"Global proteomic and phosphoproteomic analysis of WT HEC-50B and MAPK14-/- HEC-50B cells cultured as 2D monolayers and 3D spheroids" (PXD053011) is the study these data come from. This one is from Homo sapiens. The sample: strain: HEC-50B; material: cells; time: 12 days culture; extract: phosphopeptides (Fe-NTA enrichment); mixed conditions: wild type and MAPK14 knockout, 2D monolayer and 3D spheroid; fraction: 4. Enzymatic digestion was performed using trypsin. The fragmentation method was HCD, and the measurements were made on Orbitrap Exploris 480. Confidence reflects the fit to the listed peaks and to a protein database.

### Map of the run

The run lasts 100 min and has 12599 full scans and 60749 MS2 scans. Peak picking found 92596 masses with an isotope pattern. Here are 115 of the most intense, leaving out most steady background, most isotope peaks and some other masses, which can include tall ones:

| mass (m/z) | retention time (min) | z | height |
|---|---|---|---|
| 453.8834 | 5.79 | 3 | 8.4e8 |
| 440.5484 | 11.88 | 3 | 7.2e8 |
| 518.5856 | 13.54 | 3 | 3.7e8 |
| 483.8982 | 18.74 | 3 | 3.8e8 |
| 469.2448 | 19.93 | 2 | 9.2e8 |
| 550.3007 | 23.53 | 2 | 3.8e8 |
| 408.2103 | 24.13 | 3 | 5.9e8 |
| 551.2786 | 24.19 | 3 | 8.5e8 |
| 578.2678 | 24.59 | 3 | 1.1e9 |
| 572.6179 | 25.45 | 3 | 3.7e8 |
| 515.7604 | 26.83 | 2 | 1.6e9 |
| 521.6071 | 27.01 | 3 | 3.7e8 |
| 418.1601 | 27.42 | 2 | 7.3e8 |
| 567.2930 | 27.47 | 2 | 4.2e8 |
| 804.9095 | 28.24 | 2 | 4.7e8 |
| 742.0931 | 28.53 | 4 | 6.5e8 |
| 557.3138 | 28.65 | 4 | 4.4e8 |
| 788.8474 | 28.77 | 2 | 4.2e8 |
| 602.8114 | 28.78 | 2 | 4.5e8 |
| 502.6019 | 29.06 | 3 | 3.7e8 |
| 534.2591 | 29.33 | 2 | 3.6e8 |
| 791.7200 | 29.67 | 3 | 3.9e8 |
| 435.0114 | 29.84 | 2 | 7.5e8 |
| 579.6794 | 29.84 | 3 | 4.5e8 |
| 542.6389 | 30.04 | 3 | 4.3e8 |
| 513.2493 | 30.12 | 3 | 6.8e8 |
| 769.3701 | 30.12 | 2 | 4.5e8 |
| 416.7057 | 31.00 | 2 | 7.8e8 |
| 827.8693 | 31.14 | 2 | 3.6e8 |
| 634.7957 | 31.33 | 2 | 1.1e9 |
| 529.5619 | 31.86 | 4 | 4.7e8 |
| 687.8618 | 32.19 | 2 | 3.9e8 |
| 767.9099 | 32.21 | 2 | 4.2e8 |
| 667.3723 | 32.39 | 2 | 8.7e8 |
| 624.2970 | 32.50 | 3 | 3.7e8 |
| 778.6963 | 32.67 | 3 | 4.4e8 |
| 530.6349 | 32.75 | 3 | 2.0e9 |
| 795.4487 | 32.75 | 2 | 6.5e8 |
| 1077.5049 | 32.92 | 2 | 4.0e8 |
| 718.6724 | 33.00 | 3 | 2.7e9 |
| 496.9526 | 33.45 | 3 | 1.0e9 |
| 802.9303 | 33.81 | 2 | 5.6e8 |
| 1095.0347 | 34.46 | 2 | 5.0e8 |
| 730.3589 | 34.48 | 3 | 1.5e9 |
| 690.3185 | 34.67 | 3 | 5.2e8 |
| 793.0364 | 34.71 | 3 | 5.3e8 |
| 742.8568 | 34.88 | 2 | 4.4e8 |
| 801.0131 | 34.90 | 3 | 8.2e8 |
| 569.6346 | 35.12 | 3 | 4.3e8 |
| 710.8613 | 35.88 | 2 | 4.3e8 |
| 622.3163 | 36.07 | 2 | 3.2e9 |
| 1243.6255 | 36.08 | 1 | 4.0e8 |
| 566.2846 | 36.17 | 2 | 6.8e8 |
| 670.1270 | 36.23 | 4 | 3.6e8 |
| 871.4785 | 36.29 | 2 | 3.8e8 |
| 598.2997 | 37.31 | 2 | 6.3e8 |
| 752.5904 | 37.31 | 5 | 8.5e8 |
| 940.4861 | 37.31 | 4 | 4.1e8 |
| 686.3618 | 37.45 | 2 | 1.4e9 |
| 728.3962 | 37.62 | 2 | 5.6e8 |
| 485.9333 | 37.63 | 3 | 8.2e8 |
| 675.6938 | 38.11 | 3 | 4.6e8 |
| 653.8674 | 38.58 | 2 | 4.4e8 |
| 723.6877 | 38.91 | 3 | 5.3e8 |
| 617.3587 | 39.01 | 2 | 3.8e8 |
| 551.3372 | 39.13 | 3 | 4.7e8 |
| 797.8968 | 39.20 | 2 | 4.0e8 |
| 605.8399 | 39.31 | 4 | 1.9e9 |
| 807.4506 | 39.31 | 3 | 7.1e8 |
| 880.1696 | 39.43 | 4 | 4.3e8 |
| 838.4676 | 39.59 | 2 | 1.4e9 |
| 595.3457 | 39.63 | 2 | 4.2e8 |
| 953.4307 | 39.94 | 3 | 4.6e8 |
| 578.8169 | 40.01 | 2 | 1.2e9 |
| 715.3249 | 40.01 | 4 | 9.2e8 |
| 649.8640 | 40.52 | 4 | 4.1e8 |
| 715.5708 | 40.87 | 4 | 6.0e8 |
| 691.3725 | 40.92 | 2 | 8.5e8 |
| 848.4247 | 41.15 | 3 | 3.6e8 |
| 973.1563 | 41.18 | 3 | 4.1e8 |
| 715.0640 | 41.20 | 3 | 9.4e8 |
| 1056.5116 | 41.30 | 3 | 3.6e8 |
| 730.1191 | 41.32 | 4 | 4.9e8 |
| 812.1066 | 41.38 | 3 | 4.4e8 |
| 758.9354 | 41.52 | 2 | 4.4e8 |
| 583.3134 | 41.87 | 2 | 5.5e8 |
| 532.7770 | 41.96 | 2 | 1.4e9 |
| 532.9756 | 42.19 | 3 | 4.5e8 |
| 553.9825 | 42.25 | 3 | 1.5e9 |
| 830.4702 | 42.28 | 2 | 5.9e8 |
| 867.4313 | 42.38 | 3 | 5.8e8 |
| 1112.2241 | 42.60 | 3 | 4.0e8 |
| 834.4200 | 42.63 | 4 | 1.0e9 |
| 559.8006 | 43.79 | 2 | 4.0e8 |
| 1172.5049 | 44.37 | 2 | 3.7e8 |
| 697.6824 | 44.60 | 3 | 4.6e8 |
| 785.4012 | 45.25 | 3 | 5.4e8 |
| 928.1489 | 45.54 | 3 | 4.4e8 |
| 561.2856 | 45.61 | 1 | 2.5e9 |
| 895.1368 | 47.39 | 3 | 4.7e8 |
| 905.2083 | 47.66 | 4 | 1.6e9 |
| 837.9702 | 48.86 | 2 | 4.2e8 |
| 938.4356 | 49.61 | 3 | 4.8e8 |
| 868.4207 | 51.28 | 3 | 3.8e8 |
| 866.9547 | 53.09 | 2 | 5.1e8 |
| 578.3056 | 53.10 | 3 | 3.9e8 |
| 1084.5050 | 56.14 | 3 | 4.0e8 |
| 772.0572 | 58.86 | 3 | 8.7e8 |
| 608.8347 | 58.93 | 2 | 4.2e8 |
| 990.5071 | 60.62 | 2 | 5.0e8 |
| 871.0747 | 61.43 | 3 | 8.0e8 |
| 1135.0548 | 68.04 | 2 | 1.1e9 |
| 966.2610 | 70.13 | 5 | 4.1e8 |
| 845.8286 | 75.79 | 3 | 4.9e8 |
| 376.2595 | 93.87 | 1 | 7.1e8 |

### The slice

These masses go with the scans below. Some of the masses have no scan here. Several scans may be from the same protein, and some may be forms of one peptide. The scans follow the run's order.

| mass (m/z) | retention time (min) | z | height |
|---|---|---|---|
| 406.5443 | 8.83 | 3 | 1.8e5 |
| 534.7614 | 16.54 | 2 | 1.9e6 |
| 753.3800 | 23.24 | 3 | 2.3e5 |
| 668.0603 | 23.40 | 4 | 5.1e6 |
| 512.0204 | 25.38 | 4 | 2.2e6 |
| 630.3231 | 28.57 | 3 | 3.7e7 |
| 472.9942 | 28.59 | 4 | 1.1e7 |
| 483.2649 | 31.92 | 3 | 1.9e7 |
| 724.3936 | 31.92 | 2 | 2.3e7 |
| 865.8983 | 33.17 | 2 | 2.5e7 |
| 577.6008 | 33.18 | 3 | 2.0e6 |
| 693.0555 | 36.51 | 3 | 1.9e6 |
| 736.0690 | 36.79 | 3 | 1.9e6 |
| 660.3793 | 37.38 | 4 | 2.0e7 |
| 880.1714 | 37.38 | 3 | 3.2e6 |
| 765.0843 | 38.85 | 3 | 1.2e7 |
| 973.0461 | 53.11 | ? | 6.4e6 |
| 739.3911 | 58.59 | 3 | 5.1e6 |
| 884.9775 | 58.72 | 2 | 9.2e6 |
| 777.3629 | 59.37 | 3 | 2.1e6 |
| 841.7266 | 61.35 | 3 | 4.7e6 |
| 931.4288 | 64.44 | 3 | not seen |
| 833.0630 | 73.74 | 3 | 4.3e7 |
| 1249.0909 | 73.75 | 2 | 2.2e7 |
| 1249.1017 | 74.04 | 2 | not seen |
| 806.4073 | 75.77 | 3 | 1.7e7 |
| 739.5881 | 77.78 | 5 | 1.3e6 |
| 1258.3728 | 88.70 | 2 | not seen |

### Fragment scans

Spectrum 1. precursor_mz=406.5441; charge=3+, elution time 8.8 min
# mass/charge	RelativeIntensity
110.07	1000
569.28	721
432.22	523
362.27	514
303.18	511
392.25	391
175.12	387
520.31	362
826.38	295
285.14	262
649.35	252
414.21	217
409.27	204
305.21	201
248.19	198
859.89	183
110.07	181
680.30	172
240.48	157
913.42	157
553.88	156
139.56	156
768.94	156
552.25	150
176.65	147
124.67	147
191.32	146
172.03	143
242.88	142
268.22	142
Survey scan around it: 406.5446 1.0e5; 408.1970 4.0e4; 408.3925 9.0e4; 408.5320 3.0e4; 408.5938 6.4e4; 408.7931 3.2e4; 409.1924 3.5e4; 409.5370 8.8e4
Matched peaks: y1 = 175.12 | y2 = 303.18 | y3 = 432.22 | y4 = 569.28 | y4^2+ = 285.14 | y6 = 826.38 | b1 = 392.25 | b2 = 520.31 | b3 = 649.35 | y3-H2O = 414.21 | y4-NH3 = 552.25 | imm. H = 110.07 | cleaved tag = 305.21
Ranking: {"[TMTpro]-SQEHEQR": "99%"}
Source protein: Cytoskeleton-associated protein 4 (CKAP4, Q07065)

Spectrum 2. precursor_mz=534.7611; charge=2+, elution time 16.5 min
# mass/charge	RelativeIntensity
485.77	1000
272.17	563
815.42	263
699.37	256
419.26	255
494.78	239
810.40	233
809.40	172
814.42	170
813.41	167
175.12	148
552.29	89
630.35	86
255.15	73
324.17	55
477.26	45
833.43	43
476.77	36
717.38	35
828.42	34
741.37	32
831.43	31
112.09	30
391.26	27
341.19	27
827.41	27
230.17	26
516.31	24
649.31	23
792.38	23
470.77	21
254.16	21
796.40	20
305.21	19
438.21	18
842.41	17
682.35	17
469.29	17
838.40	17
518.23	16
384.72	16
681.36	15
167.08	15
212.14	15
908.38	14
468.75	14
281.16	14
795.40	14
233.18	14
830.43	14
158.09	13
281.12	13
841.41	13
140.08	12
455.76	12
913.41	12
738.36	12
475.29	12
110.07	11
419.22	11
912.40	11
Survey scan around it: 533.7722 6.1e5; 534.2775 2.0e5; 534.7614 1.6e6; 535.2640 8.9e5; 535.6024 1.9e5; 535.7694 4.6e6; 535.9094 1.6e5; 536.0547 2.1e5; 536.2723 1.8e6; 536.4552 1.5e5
Matched peaks: y1 = 175.12 | y2 = 272.17 | b1 = 419.26 | b2 = 516.31 | b4 = 630.35 | y1-NH3 = 158.09 | y2-H2O = 254.16 | y2-NH3 = 255.15 | y3-H3PO4 = 341.19 | y6-H3PO4 = 552.29 | b5-H3PO4 = 699.37 | a1 = 391.26 | precursor-H3PO4^2+ = 485.77 | imm. R-NH3 = 112.09 | cleaved tag = 305.21
Ranking: {"[TMTpro]-NPGGS[Phospho]PR": "99%"}
Source protein: Glutamate receptor ionotropic, delta-1 (GRID1, Q9ULK0)

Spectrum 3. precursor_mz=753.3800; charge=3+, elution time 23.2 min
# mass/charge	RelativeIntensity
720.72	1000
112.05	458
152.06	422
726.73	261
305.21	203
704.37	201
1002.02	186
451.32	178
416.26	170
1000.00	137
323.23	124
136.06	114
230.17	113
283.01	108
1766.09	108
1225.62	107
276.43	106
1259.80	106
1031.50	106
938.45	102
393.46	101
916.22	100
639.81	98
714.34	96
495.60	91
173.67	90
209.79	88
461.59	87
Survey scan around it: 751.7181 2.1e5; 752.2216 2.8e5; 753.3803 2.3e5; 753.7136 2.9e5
Matched peaks: -
Ranking: unidentified

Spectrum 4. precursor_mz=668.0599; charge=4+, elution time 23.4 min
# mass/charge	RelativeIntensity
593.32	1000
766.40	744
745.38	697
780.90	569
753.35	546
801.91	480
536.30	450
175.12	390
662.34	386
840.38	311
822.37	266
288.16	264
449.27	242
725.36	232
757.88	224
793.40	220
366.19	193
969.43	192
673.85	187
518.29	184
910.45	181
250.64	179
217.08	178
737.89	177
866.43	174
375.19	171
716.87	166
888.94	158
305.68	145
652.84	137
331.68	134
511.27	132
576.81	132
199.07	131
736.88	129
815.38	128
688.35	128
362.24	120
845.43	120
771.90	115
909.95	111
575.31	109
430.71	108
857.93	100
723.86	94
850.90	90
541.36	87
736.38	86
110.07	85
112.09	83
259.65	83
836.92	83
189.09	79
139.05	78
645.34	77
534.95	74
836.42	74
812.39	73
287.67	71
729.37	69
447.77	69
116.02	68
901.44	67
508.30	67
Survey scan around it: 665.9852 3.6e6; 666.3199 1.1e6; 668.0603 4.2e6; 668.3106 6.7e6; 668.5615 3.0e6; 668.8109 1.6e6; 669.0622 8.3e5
Matched peaks: y1 = 175.12 | y4 = 541.36 | y15^2+ = 815.38 | y16^2+ = 850.90 | b1 = 362.24 | b2 = 449.27 | b3 = 536.30 | b4 = 593.32 | b5 = 753.35 | b6 = 840.38 | b7 = 969.43 | y8-H3PO4^2+ = 447.77 | y10-H3PO4^2+ = 576.81 | y11-H3PO4^2+ = 645.34 | y12-H3PO4^2+ = 673.85 | y14-H3PO4^2+ = 737.89 | y15-H3PO4^2+ = 766.40 | y16-H3PO4^2+ = 801.91 | y17-H3PO4^2+ = 866.43 | y18-H3PO4^2+ = 909.95 | b3-H2O = 518.29 | b4-H2O = 575.31 | b6-H2O = 822.37 | a3 = 508.30 | a5 = 725.36 | a6 = 812.39 | internal SE-CO = 189.09 | internal SE-H2O = 199.07 | internal SE = 217.08 | imm. H = 110.07 | imm. R-NH3 = 112.09 | y18-H3PO4^2+ isotope = 910.45
Ranking: {"[TMTpro]-GSSGC[Carbamidomethyl]SEAGGAGHEEGRAS[Phospho]PLRR": "99%"}
Source protein: (E3-independent) E2 ubiquitin-conjugating enzyme (UBE2O, Q9C0C9)

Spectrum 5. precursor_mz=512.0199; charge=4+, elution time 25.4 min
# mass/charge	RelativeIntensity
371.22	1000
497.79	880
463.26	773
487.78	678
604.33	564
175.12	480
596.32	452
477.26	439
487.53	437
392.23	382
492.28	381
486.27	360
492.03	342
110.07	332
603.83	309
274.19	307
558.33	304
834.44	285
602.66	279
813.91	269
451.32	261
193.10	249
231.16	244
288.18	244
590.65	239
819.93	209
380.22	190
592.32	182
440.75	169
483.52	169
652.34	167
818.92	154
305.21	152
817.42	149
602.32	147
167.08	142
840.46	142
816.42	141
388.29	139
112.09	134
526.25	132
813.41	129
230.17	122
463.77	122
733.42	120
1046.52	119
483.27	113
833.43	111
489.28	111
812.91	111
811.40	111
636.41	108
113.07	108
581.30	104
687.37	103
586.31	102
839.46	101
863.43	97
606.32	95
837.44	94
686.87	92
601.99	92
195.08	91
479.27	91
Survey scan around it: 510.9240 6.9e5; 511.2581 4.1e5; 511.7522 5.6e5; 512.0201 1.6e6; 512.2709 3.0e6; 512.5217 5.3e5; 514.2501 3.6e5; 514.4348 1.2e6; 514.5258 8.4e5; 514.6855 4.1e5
Matched peaks: y1 = 175.12 | y5^2+ = 497.79 | y7^2+ = 603.83 | b1^2+ = 231.16 | b2^2+ = 288.18 | b6^2+ = 526.25 | y5-NH3^2+ = 489.28 | y9-H3PO4^2+ = 686.87 | b2-NH3 = 558.33 | b4-H3PO4^2+ = 371.22 | b6-H3PO4^2+ = 477.26 | precursor-H3PO4^4+ = 487.53 | imm. H = 110.07 | imm. R-NH3 = 112.09 | cleaved tag = 305.21 | precursor-H3PO4^4+ isotope = 487.78 | y9-H3PO4^2+ isotope = 687.37
Ranking: {"[TMTpro]-RNPS[Phospho]PDHSYK[TMTpro]R": "98%"}
Source protein: U2 small nuclear ribonucleoprotein auxiliary factor 35 kDa subunit-related protein 2 (ZRSR2, Q15696)

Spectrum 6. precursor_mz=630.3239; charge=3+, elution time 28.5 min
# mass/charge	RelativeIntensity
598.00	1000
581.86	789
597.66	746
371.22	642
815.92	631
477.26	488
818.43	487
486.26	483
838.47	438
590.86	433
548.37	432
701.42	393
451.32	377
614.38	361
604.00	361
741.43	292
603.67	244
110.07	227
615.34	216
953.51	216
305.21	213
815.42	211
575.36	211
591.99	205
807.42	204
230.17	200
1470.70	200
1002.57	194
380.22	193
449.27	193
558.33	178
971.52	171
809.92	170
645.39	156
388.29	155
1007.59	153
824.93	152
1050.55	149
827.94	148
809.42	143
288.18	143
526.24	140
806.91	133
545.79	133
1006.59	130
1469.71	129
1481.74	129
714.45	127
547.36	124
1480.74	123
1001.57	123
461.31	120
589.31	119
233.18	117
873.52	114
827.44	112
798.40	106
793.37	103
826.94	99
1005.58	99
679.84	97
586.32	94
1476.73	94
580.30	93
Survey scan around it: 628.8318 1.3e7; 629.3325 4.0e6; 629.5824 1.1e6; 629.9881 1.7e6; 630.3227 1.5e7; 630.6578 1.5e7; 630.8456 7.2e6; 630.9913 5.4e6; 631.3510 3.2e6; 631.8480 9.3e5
Matched peaks: y1 = 451.32 | y2 = 614.38 | y3 = 701.42 | y4 = 838.47 | y5^2+ = 477.26 | y6 = 1050.55 | b1 = 461.31 | b2 = 575.36 | b2^2+ = 288.18 | b6^2+ = 526.24 | b2-NH3 = 558.33 | b4-H3PO4 = 741.43 | b4-H3PO4^2+ = 371.22 | b7-H3PO4^2+ = 545.79 | b8-H3PO4^2+ = 589.31 | a2 = 547.36 | precursor-H3PO4^3+ = 597.66 | imm. H = 110.07 | cleaved tag = 305.21 | precursor-H3PO4^3+ isotope = 598.00
Ranking: {"[TMTpro]-RNPS[Phospho]PDHSYK[TMTpro]": "99%"}
Source protein: U2 small nuclear ribonucleoprotein auxiliary factor 35 kDa subunit-related protein 2 (ZRSR2, Q15696)

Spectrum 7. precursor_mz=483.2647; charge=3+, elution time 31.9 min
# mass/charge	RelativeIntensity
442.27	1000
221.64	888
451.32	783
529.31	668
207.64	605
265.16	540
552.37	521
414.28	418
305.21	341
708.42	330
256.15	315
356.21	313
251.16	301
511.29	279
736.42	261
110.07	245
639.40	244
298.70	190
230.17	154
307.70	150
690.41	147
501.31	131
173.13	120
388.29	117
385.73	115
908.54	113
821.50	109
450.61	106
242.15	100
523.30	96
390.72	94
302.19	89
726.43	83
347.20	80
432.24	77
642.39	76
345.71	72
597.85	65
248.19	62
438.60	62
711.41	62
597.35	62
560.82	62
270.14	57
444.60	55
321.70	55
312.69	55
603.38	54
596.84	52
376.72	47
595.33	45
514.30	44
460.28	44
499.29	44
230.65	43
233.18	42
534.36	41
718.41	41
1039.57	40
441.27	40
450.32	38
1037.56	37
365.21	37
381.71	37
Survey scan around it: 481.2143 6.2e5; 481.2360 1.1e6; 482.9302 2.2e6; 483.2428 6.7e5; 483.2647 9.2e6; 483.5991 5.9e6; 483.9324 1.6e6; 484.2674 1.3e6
Matched peaks: y1 = 451.32 | y2 = 552.37 | y3 = 639.40 | b1 = 442.27 | b1^2+ = 221.64 | b2 = 529.31 | b2^2+ = 265.16 | b3 = 642.39 | b3^2+ = 321.70 | y2-H2O = 534.36 | y4-H3PO4 = 708.42 | y5-H3PO4 = 821.50 | y6-H3PO4 = 908.54 | b2-H2O = 511.29 | b2-H2O^2+ = 256.15 | b3-H2O^2+ = 312.69 | b4-H3PO4 = 711.41 | b4-H3PO4^2+ = 356.21 | a1 = 414.28 | a2 = 501.31 | precursor-H3PO4^3+ = 450.61 | imm. H = 110.07 | cleaved tag = 305.21
Ranking: {"[TMTpro]-HSLS[Phospho]STK[TMTpro]": "98%"}
Source protein: Huntingtin (HTT, P42858)

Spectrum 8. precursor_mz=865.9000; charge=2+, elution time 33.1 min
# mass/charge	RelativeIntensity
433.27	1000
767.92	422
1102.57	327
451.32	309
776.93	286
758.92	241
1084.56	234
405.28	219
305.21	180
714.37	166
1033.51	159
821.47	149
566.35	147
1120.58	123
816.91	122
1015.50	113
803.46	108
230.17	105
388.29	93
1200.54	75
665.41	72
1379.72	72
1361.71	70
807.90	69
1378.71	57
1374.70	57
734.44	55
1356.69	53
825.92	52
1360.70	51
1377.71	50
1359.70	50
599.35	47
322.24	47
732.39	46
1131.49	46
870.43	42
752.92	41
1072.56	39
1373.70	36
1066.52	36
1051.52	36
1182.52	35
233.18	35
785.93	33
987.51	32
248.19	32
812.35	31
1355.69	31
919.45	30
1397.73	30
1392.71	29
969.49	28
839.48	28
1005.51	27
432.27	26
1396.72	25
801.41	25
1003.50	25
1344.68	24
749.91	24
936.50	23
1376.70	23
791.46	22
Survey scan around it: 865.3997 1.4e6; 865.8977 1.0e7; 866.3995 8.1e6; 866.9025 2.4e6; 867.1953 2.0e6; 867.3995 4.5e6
Matched peaks: y1 = 451.32 | y2 = 566.35 | y3 = 665.41 | y5 = 919.45 | b1 = 433.27 | b4 = 812.35 | y4-H3PO4 = 734.44 | y5-H3PO4 = 821.47 | y6-H3PO4 = 936.50 | y8-H3PO4 = 1200.54 | b3-H3PO4 = 599.35 | b4-H3PO4 = 714.37 | b5-H3PO4 = 801.41 | a1 = 405.28 | precursor-H3PO4^2+ = 816.91 | cleaved tag = 305.21
Ranking: {"[TMTpro]-QPS[Phospho]DSS[Phospho]VDK[TMTpro]": "98%"}
Source protein: Huntingtin (HTT, P42858)

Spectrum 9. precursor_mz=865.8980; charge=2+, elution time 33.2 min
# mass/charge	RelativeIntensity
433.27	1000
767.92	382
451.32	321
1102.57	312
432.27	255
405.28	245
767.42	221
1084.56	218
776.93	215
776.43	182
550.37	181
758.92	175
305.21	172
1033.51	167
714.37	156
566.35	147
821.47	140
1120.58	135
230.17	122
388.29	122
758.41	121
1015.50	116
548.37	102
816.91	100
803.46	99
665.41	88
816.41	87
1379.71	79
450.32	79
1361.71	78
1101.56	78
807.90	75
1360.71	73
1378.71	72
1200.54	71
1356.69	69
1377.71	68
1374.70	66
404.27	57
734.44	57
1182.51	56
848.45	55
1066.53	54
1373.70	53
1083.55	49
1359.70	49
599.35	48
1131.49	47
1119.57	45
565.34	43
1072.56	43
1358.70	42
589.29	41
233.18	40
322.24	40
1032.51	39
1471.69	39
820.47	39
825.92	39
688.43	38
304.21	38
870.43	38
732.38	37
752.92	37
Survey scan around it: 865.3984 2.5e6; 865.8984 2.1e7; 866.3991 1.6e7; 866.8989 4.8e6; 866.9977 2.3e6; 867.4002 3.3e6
Same precursor as scan 8 and at about the same time. Shared peaks include that scan's b1, y1, y2 and y3.
Matched peaks: y1 = 451.32 | y2 = 566.35 | y3 = 665.41 | b1 = 433.27 | y4-H3PO4 = 734.44 | y5-H3PO4 = 821.47 | y8-H3PO4 = 1200.54 | b3-H3PO4 = 599.35 | b4-H3PO4 = 714.37 | b8-H3PO4 = 1182.51 | a1 = 405.28 | precursor-H3PO4^2+ = 816.91 | cleaved tag = 305.21
Ranking: {"[TMTpro]-QPS[Phospho]DSS[Phospho]VDK[TMTpro]": "80%", "[TMTpro]-QPS[Phospho]DS[Phospho]SVDK[TMTpro]": "10%", "[TMTpro]-QPSDS[Phospho]S[Phospho]VDK[TMTpro]": "10%"}
The site of the modification is ambiguous.
Source protein: Huntingtin (HTT, P42858)

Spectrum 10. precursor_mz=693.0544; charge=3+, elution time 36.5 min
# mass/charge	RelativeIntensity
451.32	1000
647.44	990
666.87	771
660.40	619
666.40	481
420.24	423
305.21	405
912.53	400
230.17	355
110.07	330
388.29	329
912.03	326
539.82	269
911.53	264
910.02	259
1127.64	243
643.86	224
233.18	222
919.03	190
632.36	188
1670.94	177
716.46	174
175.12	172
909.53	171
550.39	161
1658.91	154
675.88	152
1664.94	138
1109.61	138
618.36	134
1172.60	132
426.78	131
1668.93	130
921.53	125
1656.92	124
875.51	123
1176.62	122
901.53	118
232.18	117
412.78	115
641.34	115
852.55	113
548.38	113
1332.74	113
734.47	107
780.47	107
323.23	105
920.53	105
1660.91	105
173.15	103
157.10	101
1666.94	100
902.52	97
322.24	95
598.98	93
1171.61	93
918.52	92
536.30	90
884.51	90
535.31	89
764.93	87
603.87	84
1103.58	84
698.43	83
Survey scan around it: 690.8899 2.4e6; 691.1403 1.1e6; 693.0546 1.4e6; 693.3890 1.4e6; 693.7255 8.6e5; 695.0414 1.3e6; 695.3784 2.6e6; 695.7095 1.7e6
Matched peaks: y1 = 451.32 | y2 = 550.39 | y3 = 647.44 | b1 = 420.24 | b2 = 852.55 | b2^2+ = 426.78 | b4^2+ = 539.82 | b6^2+ = 632.36 | y4-H3PO4 = 716.46 | y6-H3PO4 = 901.53 | y8-H3PO4 = 1127.64 | y9-H3PO4^2+ = 780.47 | b7-H3PO4 = 1332.74 | b7-H3PO4^2+ = 666.87 | b9-H3PO4^2+ = 764.93 | precursor-H3PO4^3+ = 660.40 | cleaved tag = 305.21
Ranking: {"[TMTpro]-DK[TMTpro]PEGQS[Phospho]PVK[TMTpro]": "99%"}
Source protein: (E3-independent) E2 ubiquitin-conjugating enzyme (UBE2O, Q9C0C9)

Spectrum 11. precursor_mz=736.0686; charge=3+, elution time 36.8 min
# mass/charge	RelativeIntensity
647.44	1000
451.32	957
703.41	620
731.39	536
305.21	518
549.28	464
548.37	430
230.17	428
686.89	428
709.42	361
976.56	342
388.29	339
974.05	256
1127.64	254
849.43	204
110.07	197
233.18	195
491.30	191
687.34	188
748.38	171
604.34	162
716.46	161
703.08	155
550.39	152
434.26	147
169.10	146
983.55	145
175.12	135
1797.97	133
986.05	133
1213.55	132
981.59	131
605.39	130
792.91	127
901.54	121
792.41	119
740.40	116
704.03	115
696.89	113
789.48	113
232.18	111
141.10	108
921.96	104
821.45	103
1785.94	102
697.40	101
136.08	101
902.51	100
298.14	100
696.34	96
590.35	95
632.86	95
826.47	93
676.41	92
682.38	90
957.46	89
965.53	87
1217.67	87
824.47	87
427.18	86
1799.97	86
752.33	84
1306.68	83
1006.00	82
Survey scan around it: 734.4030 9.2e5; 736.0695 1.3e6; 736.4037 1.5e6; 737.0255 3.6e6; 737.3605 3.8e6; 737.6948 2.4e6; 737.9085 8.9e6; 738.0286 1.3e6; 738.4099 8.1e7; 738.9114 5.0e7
Relative to scan 10, the neutral mass is about 129.04 Da heavier. The peaks in common include scan 10's y1, y2 and y3. Moved by the same mass, divided by the ion's charge: that scan's b1 to 549.28 (b2 here), b2 to 981.59 (b3 here), b2^2+ to 491.30 (b3^2+ here), b4^2+ to 604.34 (b5^2+ here), b6^2+ to 696.89 (b7^2+ here).
Matched peaks: y1 = 451.32 | y2 = 550.39 | y3 = 647.44 | b1 = 434.26 | b2 = 549.28 | b3 = 981.59 | b3^2+ = 491.30 | b5^2+ = 604.34 | b6^2+ = 632.86 | b7^2+ = 696.89 | y4-H3PO4 = 716.46 | y6-H3PO4 = 901.54 | y8-H3PO4 = 1127.64 | b8-H3PO4^2+ = 731.39 | precursor-H3PO4^3+ = 703.41 | cleaved tag = 305.21
Ranking: {"[TMTpro]-EDK[TMTpro]PEGQS[Phospho]PVK[TMTpro]": "99%"}
Source protein: (E3-independent) E2 ubiquitin-conjugating enzyme (UBE2O, Q9C0C9)

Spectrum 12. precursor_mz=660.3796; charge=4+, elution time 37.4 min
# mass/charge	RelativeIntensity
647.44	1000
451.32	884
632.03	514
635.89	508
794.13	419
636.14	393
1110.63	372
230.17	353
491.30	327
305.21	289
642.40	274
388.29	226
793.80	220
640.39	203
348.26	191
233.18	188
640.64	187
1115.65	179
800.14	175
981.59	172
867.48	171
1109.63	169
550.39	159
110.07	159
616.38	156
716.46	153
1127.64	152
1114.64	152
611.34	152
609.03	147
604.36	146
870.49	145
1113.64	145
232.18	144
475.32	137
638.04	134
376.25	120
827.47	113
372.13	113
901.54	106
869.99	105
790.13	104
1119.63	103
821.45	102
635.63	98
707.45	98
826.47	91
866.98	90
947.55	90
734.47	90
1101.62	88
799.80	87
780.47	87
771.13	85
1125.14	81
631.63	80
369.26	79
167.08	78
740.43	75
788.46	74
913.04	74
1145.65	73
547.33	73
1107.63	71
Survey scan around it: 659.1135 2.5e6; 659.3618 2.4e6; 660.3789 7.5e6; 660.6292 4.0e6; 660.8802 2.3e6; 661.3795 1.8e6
Relative to scan 11, the neutral mass is about 432.31 Da heavier. Shared peaks include scan 11's y1, y2 and y3. Moved by the same mass, divided by the ion's charge: that scan's b2 to 981.59 (b3 here), b3^2+ to 707.45 (b4^2+ here), b7^2+ to 913.04 (b8^2+ here).
Matched peaks: y1 = 451.32 | y2 = 550.39 | y3 = 647.44 | b1^2+ = 369.26 | b3 = 981.59 | b3^2+ = 491.30 | b4^2+ = 707.45 | b6^3+ = 547.33 | b8^2+ = 913.04 | b8^3+ = 609.03 | y4-H3PO4 = 716.46 | y6-H3PO4 = 901.54 | y8-H3PO4 = 1127.64 | y9-H3PO4^2+ = 780.47 | b9-H3PO4^2+ = 947.55 | precursor-H3PO4^4+ = 635.89 | cleaved tag = 305.21 | precursor-H3PO4^4+ isotope = 636.14
Ranking: {"[TMTpro]-K[TMTpro]EDK[TMTpro]PEGQS[Phospho]PVK[TMTpro]": "99%"}
Source protein: (E3-independent) E2 ubiquitin-conjugating enzyme (UBE2O, Q9C0C9)

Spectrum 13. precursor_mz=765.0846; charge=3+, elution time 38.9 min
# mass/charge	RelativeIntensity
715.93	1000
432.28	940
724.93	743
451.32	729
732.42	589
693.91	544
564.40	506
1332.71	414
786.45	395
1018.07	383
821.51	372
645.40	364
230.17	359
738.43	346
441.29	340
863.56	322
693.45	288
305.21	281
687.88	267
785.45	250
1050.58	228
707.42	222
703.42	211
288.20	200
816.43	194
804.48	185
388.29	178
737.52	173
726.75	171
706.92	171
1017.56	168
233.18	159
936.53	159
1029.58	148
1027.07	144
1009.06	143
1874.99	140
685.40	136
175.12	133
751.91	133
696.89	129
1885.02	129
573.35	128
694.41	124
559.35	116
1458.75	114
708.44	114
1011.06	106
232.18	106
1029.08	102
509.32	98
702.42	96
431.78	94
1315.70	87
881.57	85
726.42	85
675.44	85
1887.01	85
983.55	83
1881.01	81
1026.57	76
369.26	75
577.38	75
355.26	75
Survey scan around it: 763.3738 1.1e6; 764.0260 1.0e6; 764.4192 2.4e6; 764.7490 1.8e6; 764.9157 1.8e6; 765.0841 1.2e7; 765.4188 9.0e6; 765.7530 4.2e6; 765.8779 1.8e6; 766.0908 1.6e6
Matched peaks: y1 = 451.32 | y2 = 564.40 | y3 = 693.45 | y4 = 821.51 | y5 = 936.53 | y6 = 1050.58 | y9 = 1332.71 | b1 = 737.52 | b1^2+ = 369.26 | y3-H2O = 675.44 | y4-NH3 = 804.48 | y11-H3PO4 = 1458.75 | b3-H3PO4 = 863.56 | b3-H3PO4^2+ = 432.28 | b5-H3PO4^2+ = 509.32 | b6-H3PO4^2+ = 573.35 | b8-H3PO4^2+ = 687.88 | b9-H3PO4^2+ = 751.91 | b10-H3PO4^2+ = 816.43 | precursor-H3PO4^3+ = 732.42 | cleaved tag = 305.21
Ranking: {"[TMTpro]-K[TMTpro]GS[Phospho]PGQNDQELK[TMTpro]": "99%"}
Source protein: tRNA dimethylallyltransferase (TRIT1, Q9H3H1)

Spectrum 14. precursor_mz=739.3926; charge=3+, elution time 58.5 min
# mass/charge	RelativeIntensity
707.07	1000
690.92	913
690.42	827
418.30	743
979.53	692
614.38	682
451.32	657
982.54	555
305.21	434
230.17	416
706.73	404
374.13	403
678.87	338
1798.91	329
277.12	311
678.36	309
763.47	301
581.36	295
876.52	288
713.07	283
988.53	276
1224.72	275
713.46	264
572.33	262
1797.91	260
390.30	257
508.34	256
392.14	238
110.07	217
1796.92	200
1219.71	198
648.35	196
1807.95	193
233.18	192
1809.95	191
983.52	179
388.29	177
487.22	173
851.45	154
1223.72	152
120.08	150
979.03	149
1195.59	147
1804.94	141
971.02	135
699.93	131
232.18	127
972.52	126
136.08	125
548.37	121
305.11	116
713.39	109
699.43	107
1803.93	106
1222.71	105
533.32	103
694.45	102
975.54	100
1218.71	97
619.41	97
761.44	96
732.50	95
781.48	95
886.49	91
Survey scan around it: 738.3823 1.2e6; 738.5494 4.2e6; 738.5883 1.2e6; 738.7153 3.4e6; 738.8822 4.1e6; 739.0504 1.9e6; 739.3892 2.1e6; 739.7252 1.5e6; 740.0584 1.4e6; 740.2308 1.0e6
Matched peaks: y1 = 451.32 | y2 = 508.34 | y6 = 886.49 | y8^2+ = 572.33 | y10^2+ = 678.36 | b1 = 418.30 | b2 = 581.36 | b3 = 694.45 | b4-H3PO4 = 763.47 | b6-H3PO4 = 975.54 | a1 = 390.30 | precursor-H3PO4^3+ = 706.73 | imm. F = 120.08 | imm. Y = 136.08 | cleaved tag = 305.21 | y10^2+ isotope = 678.87 | precursor-H3PO4^3+ isotope = 707.07
Ranking: {"[TMTpro]-IYLS[Phospho]PDRTGSSFGK[TMTpro]": "99%"}
Source protein: U2 small nuclear ribonucleoprotein auxiliary factor 35 kDa subunit-related protein 2 (ZRSR2, Q15696)

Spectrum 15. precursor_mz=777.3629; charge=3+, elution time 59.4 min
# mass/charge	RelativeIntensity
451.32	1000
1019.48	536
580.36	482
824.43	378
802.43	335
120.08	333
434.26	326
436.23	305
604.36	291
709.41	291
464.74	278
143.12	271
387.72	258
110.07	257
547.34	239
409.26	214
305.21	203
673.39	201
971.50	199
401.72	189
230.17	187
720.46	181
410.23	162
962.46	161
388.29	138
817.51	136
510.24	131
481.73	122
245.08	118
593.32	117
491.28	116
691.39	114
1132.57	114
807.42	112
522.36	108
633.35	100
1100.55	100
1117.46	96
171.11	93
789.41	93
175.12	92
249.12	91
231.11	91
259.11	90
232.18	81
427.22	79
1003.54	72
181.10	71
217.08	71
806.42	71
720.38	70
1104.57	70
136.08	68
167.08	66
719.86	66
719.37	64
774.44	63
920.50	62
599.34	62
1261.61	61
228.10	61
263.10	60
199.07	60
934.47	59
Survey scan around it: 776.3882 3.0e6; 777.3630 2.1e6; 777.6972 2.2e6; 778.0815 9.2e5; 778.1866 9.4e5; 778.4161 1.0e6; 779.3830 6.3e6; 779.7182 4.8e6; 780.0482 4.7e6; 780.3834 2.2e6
Matched peaks: y1 = 451.32 | y2 = 580.36 | y3 = 709.41 | y4 = 824.43 | y5 = 971.50 | y6 = 1100.55 | b1 = 434.26 | b2 = 547.34 | b3 = 604.36 | b7 = 1117.46 | y3-H2O = 691.39 | y4-H2O = 806.42 | b4-H3PO4 = 673.39 | b5-H3PO4 = 802.43 | b6-H3PO4 = 962.46 | b7-H3PO4 = 1019.48 | b8-H3PO4 = 1132.57 | b9-H3PO4 = 1261.61 | internal LG-CO = 143.12 | internal LG = 171.11 | internal DE-CO = 217.08 | internal DE = 245.08 | internal FD = 263.10 | imm. F = 120.08 | cleaved tag = 305.21
Ranking: {"[TMTpro]-ELGS[Phospho]EC[Carbamidomethyl]GIEFDEEK[TMTpro]": "99%"}
Source protein: Dolichyl-diphosphooligosaccharide--protein glycosyltransferase 48 kDa subunit (DDOST, P39656)

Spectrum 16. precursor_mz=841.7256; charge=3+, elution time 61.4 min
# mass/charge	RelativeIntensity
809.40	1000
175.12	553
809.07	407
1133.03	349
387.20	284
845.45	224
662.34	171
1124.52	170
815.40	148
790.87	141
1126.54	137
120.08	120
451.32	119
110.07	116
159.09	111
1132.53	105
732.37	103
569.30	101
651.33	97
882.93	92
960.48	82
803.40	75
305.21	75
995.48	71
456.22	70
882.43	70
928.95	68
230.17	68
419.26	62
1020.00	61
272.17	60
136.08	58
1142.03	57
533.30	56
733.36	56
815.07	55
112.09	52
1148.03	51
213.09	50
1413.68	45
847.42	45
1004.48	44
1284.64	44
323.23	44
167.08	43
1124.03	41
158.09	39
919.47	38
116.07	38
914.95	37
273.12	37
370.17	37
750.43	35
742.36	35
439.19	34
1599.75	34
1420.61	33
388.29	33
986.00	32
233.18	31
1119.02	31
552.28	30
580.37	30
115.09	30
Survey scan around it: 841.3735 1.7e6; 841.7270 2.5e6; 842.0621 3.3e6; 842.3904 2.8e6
Matched peaks: y1 = 175.12 | y3 = 387.20 | b1 = 419.26 | b2 = 533.30 | b3 = 662.34 | b4 = 809.40 | b5 = 995.48 | b6 = 1124.52 | b9^2+ = 733.36 | b10^2+ = 790.87 | b11^2+ = 847.42 | b12^2+ = 928.95 | y1-NH3 = 158.09 | y2-NH3 = 273.12 | y3-NH3 = 370.17 | y4-H3PO4 = 456.22 | y5-H3PO4 = 569.30 | y6-H3PO4 = 732.37 | y7-H3PO4 = 845.45 | y8-H3PO4 = 960.48 | y11-H3PO4^2+ = 651.33 | y14-H3PO4^2+ = 882.43 | b14-H3PO4^2+ = 1020.00 | precursor-H3PO4^3+ = 809.07 | internal PD = 213.09 | imm. R-NH3 = 112.09 | imm. F = 120.08 | imm. Y = 136.08 | imm. W = 159.09 | cleaved tag = 305.21 | y14-H3PO4^2+ isotope = 882.93
Ranking: {"[TMTpro]-NNEFWEANRDIYLS[Phospho]PDR": "99%"}
Source protein: U2 small nuclear ribonucleoprotein auxiliary factor 35 kDa subunit-related protein 2 (ZRSR2, Q15696)

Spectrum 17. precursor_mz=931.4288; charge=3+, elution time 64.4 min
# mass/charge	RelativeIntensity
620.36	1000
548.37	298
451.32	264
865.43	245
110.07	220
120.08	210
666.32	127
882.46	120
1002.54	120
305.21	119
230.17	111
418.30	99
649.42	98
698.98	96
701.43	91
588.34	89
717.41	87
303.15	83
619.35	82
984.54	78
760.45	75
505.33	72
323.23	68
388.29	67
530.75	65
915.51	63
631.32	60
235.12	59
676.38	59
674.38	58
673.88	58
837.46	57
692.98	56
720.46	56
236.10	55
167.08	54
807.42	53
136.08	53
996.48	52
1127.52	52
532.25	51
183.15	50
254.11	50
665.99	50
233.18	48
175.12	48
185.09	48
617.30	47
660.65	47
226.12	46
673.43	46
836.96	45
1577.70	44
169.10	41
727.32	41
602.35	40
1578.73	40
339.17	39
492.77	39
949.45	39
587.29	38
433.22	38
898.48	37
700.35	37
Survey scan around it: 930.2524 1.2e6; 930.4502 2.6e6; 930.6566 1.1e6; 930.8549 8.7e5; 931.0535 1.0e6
Matched peaks: y2 = 303.15 | y4 = 532.25 | y5 = 631.32 | y7 = 865.43 | y7^2+ = 433.22 | y8 = 996.48 | y9 = 1127.52 | b1 = 418.30 | b2 = 505.33 | b3 = 620.36 | b4 = 717.41 | b6 = 915.51 | b7 = 1002.54 | b3-H2O = 602.35 | b7-H2O = 984.54 | internal SP-H2O = 167.08 | internal SP = 185.09 | internal PH = 235.12 | internal PHVQTH = 700.35 | imm. H = 110.07 | imm. F = 120.08 | cleaved tag = 305.21
Ranking: {"[TMTpro]-LSDPPTSPSS[Phospho]PSQMMPHVQTHF": "55%", "[TMTpro]-LSDPPTSPSSPS[Phospho]QMMPHVQTHF": "20%", "[TMTpro]-LSDPPTSPS[Phospho]SPSQMMPHVQTHF": "15%", "[TMTpro]-LSDPPTS[Phospho]PSSPSQMMPHVQTHF": "10%"}
The site of the modification is ambiguous.
Source protein: Myotubularin (MTM1, Q13496)

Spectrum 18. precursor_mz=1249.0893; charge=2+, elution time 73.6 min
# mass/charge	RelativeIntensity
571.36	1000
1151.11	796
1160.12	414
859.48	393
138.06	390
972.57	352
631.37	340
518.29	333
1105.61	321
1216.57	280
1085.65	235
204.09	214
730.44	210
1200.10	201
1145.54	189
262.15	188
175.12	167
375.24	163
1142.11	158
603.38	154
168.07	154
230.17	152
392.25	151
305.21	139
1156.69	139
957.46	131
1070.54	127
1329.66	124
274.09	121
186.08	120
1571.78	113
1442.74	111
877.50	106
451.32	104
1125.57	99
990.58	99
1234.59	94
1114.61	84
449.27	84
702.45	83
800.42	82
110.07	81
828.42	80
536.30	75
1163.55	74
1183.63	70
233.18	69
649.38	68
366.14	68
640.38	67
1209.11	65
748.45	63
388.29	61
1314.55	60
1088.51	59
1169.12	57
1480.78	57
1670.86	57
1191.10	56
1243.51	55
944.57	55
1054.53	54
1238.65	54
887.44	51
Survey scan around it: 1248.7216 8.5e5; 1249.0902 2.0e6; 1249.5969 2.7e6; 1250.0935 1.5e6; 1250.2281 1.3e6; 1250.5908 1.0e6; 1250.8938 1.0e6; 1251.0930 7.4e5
Matched peaks: y1 = 175.12 | y2 = 262.15 | y3 = 375.24 | y5 = 571.36 | y12 = 1243.51 | y13 = 1314.55 | b1 = 392.25 | b2 = 449.27 | b5 = 828.42 | b6 = 957.46 | b7 = 1070.54 | b8 = 1183.63 | y6-H3PO4 = 640.38 | y7-H3PO4 = 800.42 | y8-H3PO4 = 887.44 | y11-H3PO4 = 1088.51 | y12-H3PO4 = 1145.54 | y13-H3PO4 = 1216.57 | y14-H3PO4 = 1329.66 | y15-H3PO4 = 1442.74 | y16-H3PO4 = 1571.78 | y17-H3PO4 = 1670.86 | b3-H3PO4 = 518.29 | b4-H3PO4 = 631.37 | b5-H3PO4 = 730.44 | b6-H3PO4 = 859.48 | b7-H3PO4 = 972.57 | b8-H3PO4 = 1085.65 | b9-H3PO4 = 1156.69 | precursor-H3PO4^2+ = 1200.10 | cleaved tag = 305.21
Ranking: {"[TMTpro]-SGS[Phospho]IVELIAGGGSSC[Carbamidomethyl]S[Phospho]PVLSR": "95%"}
Source protein: Huntingtin (HTT, P42858)

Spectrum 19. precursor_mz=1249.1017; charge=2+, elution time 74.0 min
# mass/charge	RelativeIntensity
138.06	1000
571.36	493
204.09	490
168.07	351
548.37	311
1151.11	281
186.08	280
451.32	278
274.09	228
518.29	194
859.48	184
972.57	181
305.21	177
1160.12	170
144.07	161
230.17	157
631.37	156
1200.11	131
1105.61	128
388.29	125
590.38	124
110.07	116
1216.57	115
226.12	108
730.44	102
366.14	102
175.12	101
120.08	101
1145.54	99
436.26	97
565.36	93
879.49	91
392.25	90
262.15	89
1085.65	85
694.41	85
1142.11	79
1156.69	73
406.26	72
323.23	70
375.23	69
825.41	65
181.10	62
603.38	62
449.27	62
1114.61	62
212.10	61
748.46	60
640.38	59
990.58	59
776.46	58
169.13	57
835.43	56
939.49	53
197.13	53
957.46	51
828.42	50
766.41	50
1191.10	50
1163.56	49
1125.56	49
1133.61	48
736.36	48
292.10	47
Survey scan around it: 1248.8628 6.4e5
Same precursor as scan 18 and at about the same time. Recurring here: scan 18's b1, b2, b5, b6, y1, y2, y3 and y5.
Matched peaks: y1 = 175.12 | y2 = 262.15 | y3 = 375.23 | y5 = 571.36 | b1 = 392.25 | b2 = 449.27 | b5 = 828.42 | b6 = 957.46 | y6-H3PO4 = 640.38 | y12-H3PO4 = 1145.54 | y13-H3PO4 = 1216.57 | b3-H3PO4 = 518.29 | b4-H3PO4 = 631.37 | b5-H3PO4 = 730.44 | b6-H3PO4 = 859.48 | b7-H3PO4 = 972.57 | b8-H3PO4 = 1085.65 | b9-H3PO4 = 1156.69 | precursor-H3PO4^2+ = 1200.11 | cleaved tag = 305.21
Ranking: {"[TMTpro]-SGS[Phospho]IVELIAGGGSSC[Carbamidomethyl]S[Phospho]PVLSR": "85%"}
Source protein: Huntingtin (HTT, P42858)

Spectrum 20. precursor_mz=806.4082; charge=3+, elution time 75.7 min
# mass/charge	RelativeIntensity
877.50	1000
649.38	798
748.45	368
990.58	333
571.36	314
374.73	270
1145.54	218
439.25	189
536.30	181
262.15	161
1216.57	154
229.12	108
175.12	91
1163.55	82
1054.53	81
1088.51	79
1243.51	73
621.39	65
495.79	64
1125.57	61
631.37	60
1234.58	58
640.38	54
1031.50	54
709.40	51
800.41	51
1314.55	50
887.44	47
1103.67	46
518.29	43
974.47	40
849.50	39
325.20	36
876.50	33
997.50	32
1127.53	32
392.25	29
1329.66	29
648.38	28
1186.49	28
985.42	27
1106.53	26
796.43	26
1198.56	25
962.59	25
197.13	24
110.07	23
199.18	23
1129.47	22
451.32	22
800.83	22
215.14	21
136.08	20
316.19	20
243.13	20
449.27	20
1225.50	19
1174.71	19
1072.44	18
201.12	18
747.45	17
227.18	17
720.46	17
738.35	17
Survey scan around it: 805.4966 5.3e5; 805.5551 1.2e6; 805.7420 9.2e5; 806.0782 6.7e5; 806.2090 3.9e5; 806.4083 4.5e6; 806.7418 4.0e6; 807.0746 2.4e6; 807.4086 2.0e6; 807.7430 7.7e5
Compared with scan 18, this peptide measures about 79.96 Da lighter. Recurring here: scan 18's b1, b2, y1, y2, y5, y12 and y13. Moved by the same mass: scan 18's b5 to 748.45, b6 to 877.50, b7 to 990.58, b8 to 1103.67.
Matched peaks: y1 = 175.12 | y2 = 262.15 | y5 = 571.36 | y6 = 738.35 | y8 = 985.42 | y9 = 1072.44 | y10 = 1129.47 | y11 = 1186.49 | y12 = 1243.51 | y13 = 1314.55 | b1 = 392.25 | b2 = 449.27 | b3 = 536.30 | b4 = 649.38 | b5 = 748.45 | b6 = 877.50 | b7 = 990.58 | b8 = 1103.67 | b9 = 1174.71 | y6-H3PO4 = 640.38 | y8-H3PO4 = 887.44 | y9-H3PO4 = 974.47 | y10-H3PO4 = 1031.50 | y11-H3PO4 = 1088.51 | y12-H3PO4 = 1145.54 | y12-H2O = 1225.50 | y13-H3PO4 = 1216.57 | y14-H3PO4 = 1329.66 | b3-H2O = 518.29 | b4-H2O = 631.37 | a4 = 621.39 | a5 = 720.46 | a6 = 849.50 | a7 = 962.59 | precursor-H2O^3+ = 800.41 | internal PV = 197.13 | internal LI-CO = 199.18 | internal SI = 201.12 | internal EL-CO = 215.14 | internal LI = 227.18 | internal VE = 229.12 | internal EL = 243.13
Ranking: {"[TMTpro]-SGSIVELIAGGGSSC[Carbamidomethyl]S[Phospho]PVLSR": "99%"}
Source protein: Huntingtin (HTT, P42858)

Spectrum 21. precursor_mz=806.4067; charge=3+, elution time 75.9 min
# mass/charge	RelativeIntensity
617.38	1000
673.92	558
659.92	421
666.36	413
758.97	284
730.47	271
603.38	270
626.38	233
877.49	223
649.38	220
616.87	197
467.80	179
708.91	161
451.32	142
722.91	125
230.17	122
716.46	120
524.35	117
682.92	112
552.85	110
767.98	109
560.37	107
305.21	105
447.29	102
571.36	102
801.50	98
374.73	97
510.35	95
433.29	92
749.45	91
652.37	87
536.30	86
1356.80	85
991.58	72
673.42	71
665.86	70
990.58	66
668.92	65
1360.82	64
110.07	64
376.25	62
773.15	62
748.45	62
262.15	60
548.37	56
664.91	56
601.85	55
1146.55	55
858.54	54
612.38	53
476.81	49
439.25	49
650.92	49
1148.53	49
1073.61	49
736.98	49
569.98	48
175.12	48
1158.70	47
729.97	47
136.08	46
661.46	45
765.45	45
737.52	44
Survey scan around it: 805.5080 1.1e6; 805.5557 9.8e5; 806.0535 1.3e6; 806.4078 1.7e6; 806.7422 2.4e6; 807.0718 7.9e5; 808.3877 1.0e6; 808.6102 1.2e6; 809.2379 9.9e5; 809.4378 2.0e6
The same precursor as scan 20 and at about the same time. Shared peaks include that scan's b3, b4, b5, b6, b7, y1, y2 and y5.
Matched peaks: y1 = 175.12 | y2 = 262.15 | y5 = 571.36 | b3 = 536.30 | b4 = 649.38 | b5 = 748.45 | b6 = 877.49 | b7 = 990.58 | cleaved tag = 305.21 | b7 isotope = 991.58
Ranking: {"[TMTpro]-SGSIVELIAGGGSSC[Carbamidomethyl]S[Phospho]PVLSR": "60%", "[TMTpro]-SGSIVELIAGGGSS[Phospho]C[Carbamidomethyl]SPVLSR": "15%", "[TMTpro]-SGSIVELIAGGGS[Phospho]SC[Carbamidomethyl]SPVLSR": "15%"}
The site of the modification is ambiguous.
Source protein: Huntingtin (HTT, P42858)

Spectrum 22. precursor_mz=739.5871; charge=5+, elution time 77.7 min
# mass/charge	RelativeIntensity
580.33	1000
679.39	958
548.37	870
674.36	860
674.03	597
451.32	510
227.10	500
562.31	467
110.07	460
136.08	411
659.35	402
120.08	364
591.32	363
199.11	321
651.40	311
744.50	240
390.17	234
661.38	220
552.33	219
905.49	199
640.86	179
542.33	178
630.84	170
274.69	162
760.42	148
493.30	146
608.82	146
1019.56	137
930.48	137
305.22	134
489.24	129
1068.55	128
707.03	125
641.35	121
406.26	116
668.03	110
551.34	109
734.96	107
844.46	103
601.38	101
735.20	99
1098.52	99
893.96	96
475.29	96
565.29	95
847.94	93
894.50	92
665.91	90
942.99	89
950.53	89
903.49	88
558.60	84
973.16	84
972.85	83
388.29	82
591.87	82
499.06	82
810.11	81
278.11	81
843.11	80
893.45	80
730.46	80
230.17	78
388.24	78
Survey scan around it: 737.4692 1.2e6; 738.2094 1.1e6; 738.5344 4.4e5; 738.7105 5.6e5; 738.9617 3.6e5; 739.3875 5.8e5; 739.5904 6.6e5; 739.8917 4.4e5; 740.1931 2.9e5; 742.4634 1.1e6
Matched peaks: y1 = 451.32 | y2 = 548.37 | y2^2+ = 274.69 | y4 = 744.50 | y8^2+ = 591.32 | y9^2+ = 640.86 | y13^2+ = 893.45 | y14^2+ = 942.99 | b1 = 406.26 | b2 = 493.30 | b3 = 580.33 | b4 = 679.39 | b6 = 905.49 | b7 = 1068.55 | b12^2+ = 847.94 | y8-H3PO4^2+ = 542.33 | y13-H3PO4^2+ = 844.46 | y15-H3PO4^2+ = 950.53 | b2-H2O = 475.29 | b3-H2O = 562.31 | b4-H2O = 661.38 | a3 = 552.33 | a4 = 651.40 | internal PE-CO = 199.11 | internal PE = 227.10 | internal YN = 278.11 | internal PEY = 390.17 | internal VPEY = 489.24 | imm. H = 110.07 | imm. F = 120.08 | imm. Y = 136.08 | cleaved tag = 305.22 | y13^2+ isotope = 893.96
Ranking: {"[TMTpro]-TSSVPEYVYNLHLVENDFVGGRS[Phospho]PVPK[TMTpro] with an M+2 precursor": "95%"}
Source protein: Plakophilin-2 (PKP2, Q99959)

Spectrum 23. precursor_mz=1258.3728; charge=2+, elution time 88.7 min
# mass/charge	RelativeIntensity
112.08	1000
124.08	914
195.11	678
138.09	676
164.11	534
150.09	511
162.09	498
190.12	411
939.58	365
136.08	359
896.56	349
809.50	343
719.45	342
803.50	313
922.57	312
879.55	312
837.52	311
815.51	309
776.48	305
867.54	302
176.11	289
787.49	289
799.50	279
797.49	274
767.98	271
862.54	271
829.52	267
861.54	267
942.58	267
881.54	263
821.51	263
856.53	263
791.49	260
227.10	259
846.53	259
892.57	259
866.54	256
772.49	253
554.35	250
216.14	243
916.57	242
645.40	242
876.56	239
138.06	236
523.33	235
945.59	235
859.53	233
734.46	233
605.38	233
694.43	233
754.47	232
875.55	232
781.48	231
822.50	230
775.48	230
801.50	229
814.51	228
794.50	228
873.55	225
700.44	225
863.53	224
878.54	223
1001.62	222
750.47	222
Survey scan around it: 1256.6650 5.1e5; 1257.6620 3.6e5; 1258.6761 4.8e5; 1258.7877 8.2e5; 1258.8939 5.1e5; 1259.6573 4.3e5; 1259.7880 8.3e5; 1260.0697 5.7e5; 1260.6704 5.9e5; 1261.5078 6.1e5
Matched peaks: -
Ranking: no reliable match

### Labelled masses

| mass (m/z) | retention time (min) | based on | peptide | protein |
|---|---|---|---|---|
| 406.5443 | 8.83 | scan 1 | [TMTpro]-SQEHEQR | CKAP4 |
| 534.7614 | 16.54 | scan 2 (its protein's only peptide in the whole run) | [TMTpro]-NPGGS[Phospho]PR | GRID1 (rests on one peptide) |
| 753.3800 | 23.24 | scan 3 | unassigned | - |
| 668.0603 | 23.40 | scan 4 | [TMTpro]-GSSGC[Carbamidomethyl]SEAGGAGHEEGRAS[Phospho]PLRR | UBE2O |
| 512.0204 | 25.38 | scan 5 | [TMTpro]-RNPS[Phospho]PDHSYK[TMTpro]R | ZRSR2 |
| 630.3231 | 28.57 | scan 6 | [TMTpro]-RNPS[Phospho]PDHSYK[TMTpro] | ZRSR2 |
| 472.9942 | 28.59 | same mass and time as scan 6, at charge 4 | [TMTpro]-RNPS[Phospho]PDHSYK[TMTpro] | ZRSR2 |
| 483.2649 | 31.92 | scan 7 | [TMTpro]-HSLS[Phospho]STK[TMTpro] | HTT |
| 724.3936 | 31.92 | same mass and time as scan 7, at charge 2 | [TMTpro]-HSLS[Phospho]STK[TMTpro] | HTT |
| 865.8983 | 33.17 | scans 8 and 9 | [TMTpro]-QPS[Phospho]DSS[Phospho]VDK[TMTpro] | HTT |
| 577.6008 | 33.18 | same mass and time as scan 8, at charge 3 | [TMTpro]-QPS[Phospho]DSS[Phospho]VDK[TMTpro] | HTT |
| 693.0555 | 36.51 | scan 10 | [TMTpro]-DK[TMTpro]PEGQS[Phospho]PVK[TMTpro] | UBE2O |
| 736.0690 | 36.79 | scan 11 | [TMTpro]-EDK[TMTpro]PEGQS[Phospho]PVK[TMTpro] | UBE2O |
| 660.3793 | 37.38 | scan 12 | [TMTpro]-K[TMTpro]EDK[TMTpro]PEGQS[Phospho]PVK[TMTpro] | UBE2O |
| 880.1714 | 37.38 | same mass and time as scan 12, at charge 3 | [TMTpro]-K[TMTpro]EDK[TMTpro]PEGQS[Phospho]PVK[TMTpro] | UBE2O |
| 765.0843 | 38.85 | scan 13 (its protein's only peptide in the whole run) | [TMTpro]-K[TMTpro]GS[Phospho]PGQNDQELK[TMTpro] | TRIT1 (rests on one peptide) |
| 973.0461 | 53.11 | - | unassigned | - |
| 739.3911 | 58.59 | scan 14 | [TMTpro]-IYLS[Phospho]PDRTGSSFGK[TMTpro] | ZRSR2 |
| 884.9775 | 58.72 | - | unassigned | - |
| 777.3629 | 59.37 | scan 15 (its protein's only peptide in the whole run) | [TMTpro]-ELGS[Phospho]EC[Carbamidomethyl]GIEFDEEK[TMTpro] | DDOST (rests on one peptide) |
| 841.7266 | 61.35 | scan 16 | [TMTpro]-NNEFWEANRDIYLS[Phospho]PDR | ZRSR2 |
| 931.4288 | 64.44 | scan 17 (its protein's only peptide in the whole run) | [TMTpro]-LSDPPTSPSS[Phospho]PSQMMPHVQTHF (site uncertain) | MTM1 (rests on one peptide) |
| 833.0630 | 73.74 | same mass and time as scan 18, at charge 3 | [TMTpro]-SGS[Phospho]IVELIAGGGSSC[Carbamidomethyl]S[Phospho]PVLSR | HTT |
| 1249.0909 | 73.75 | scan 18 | [TMTpro]-SGS[Phospho]IVELIAGGGSSC[Carbamidomethyl]S[Phospho]PVLSR | HTT |
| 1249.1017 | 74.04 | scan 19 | [TMTpro]-SGS[Phospho]IVELIAGGGSSC[Carbamidomethyl]S[Phospho]PVLSR | HTT |
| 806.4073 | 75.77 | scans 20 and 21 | [TMTpro]-SGSIVELIAGGGSSC[Carbamidomethyl]S[Phospho]PVLSR | HTT |
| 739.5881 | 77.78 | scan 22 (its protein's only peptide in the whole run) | [TMTpro]-TSSVPEYVYNLHLVENDFVGGRS[Phospho]PVPK[TMTpro] with an M+2 precursor | PKP2 (rests on one peptide) |
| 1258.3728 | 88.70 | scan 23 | unassigned | - |

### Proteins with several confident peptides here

- Scans 4, 10, 11 and 12: 4 peptides of (E3-independent) E2 ubiquitin-conjugating enzyme (UBE2O, Q9C0C9). These scans cover residues 97-119 and 888-899 of its 1292 residues.
- Scans 5, 6, 14 and 16: 4 peptides of U2 small nuclear ribonucleoprotein auxiliary factor 35 kDa subunit-related protein 2 (ZRSR2, Q15696). These scans cover residues 336-359 and 381-391 of its 482 residues.
- Scans 7, 8, 9, 18, 19, 20 and 21: 3 peptides of Huntingtin (HTT, P42858). These scans cover residues 417-437, 638-646 and 1861-1867 of its 3142 residues.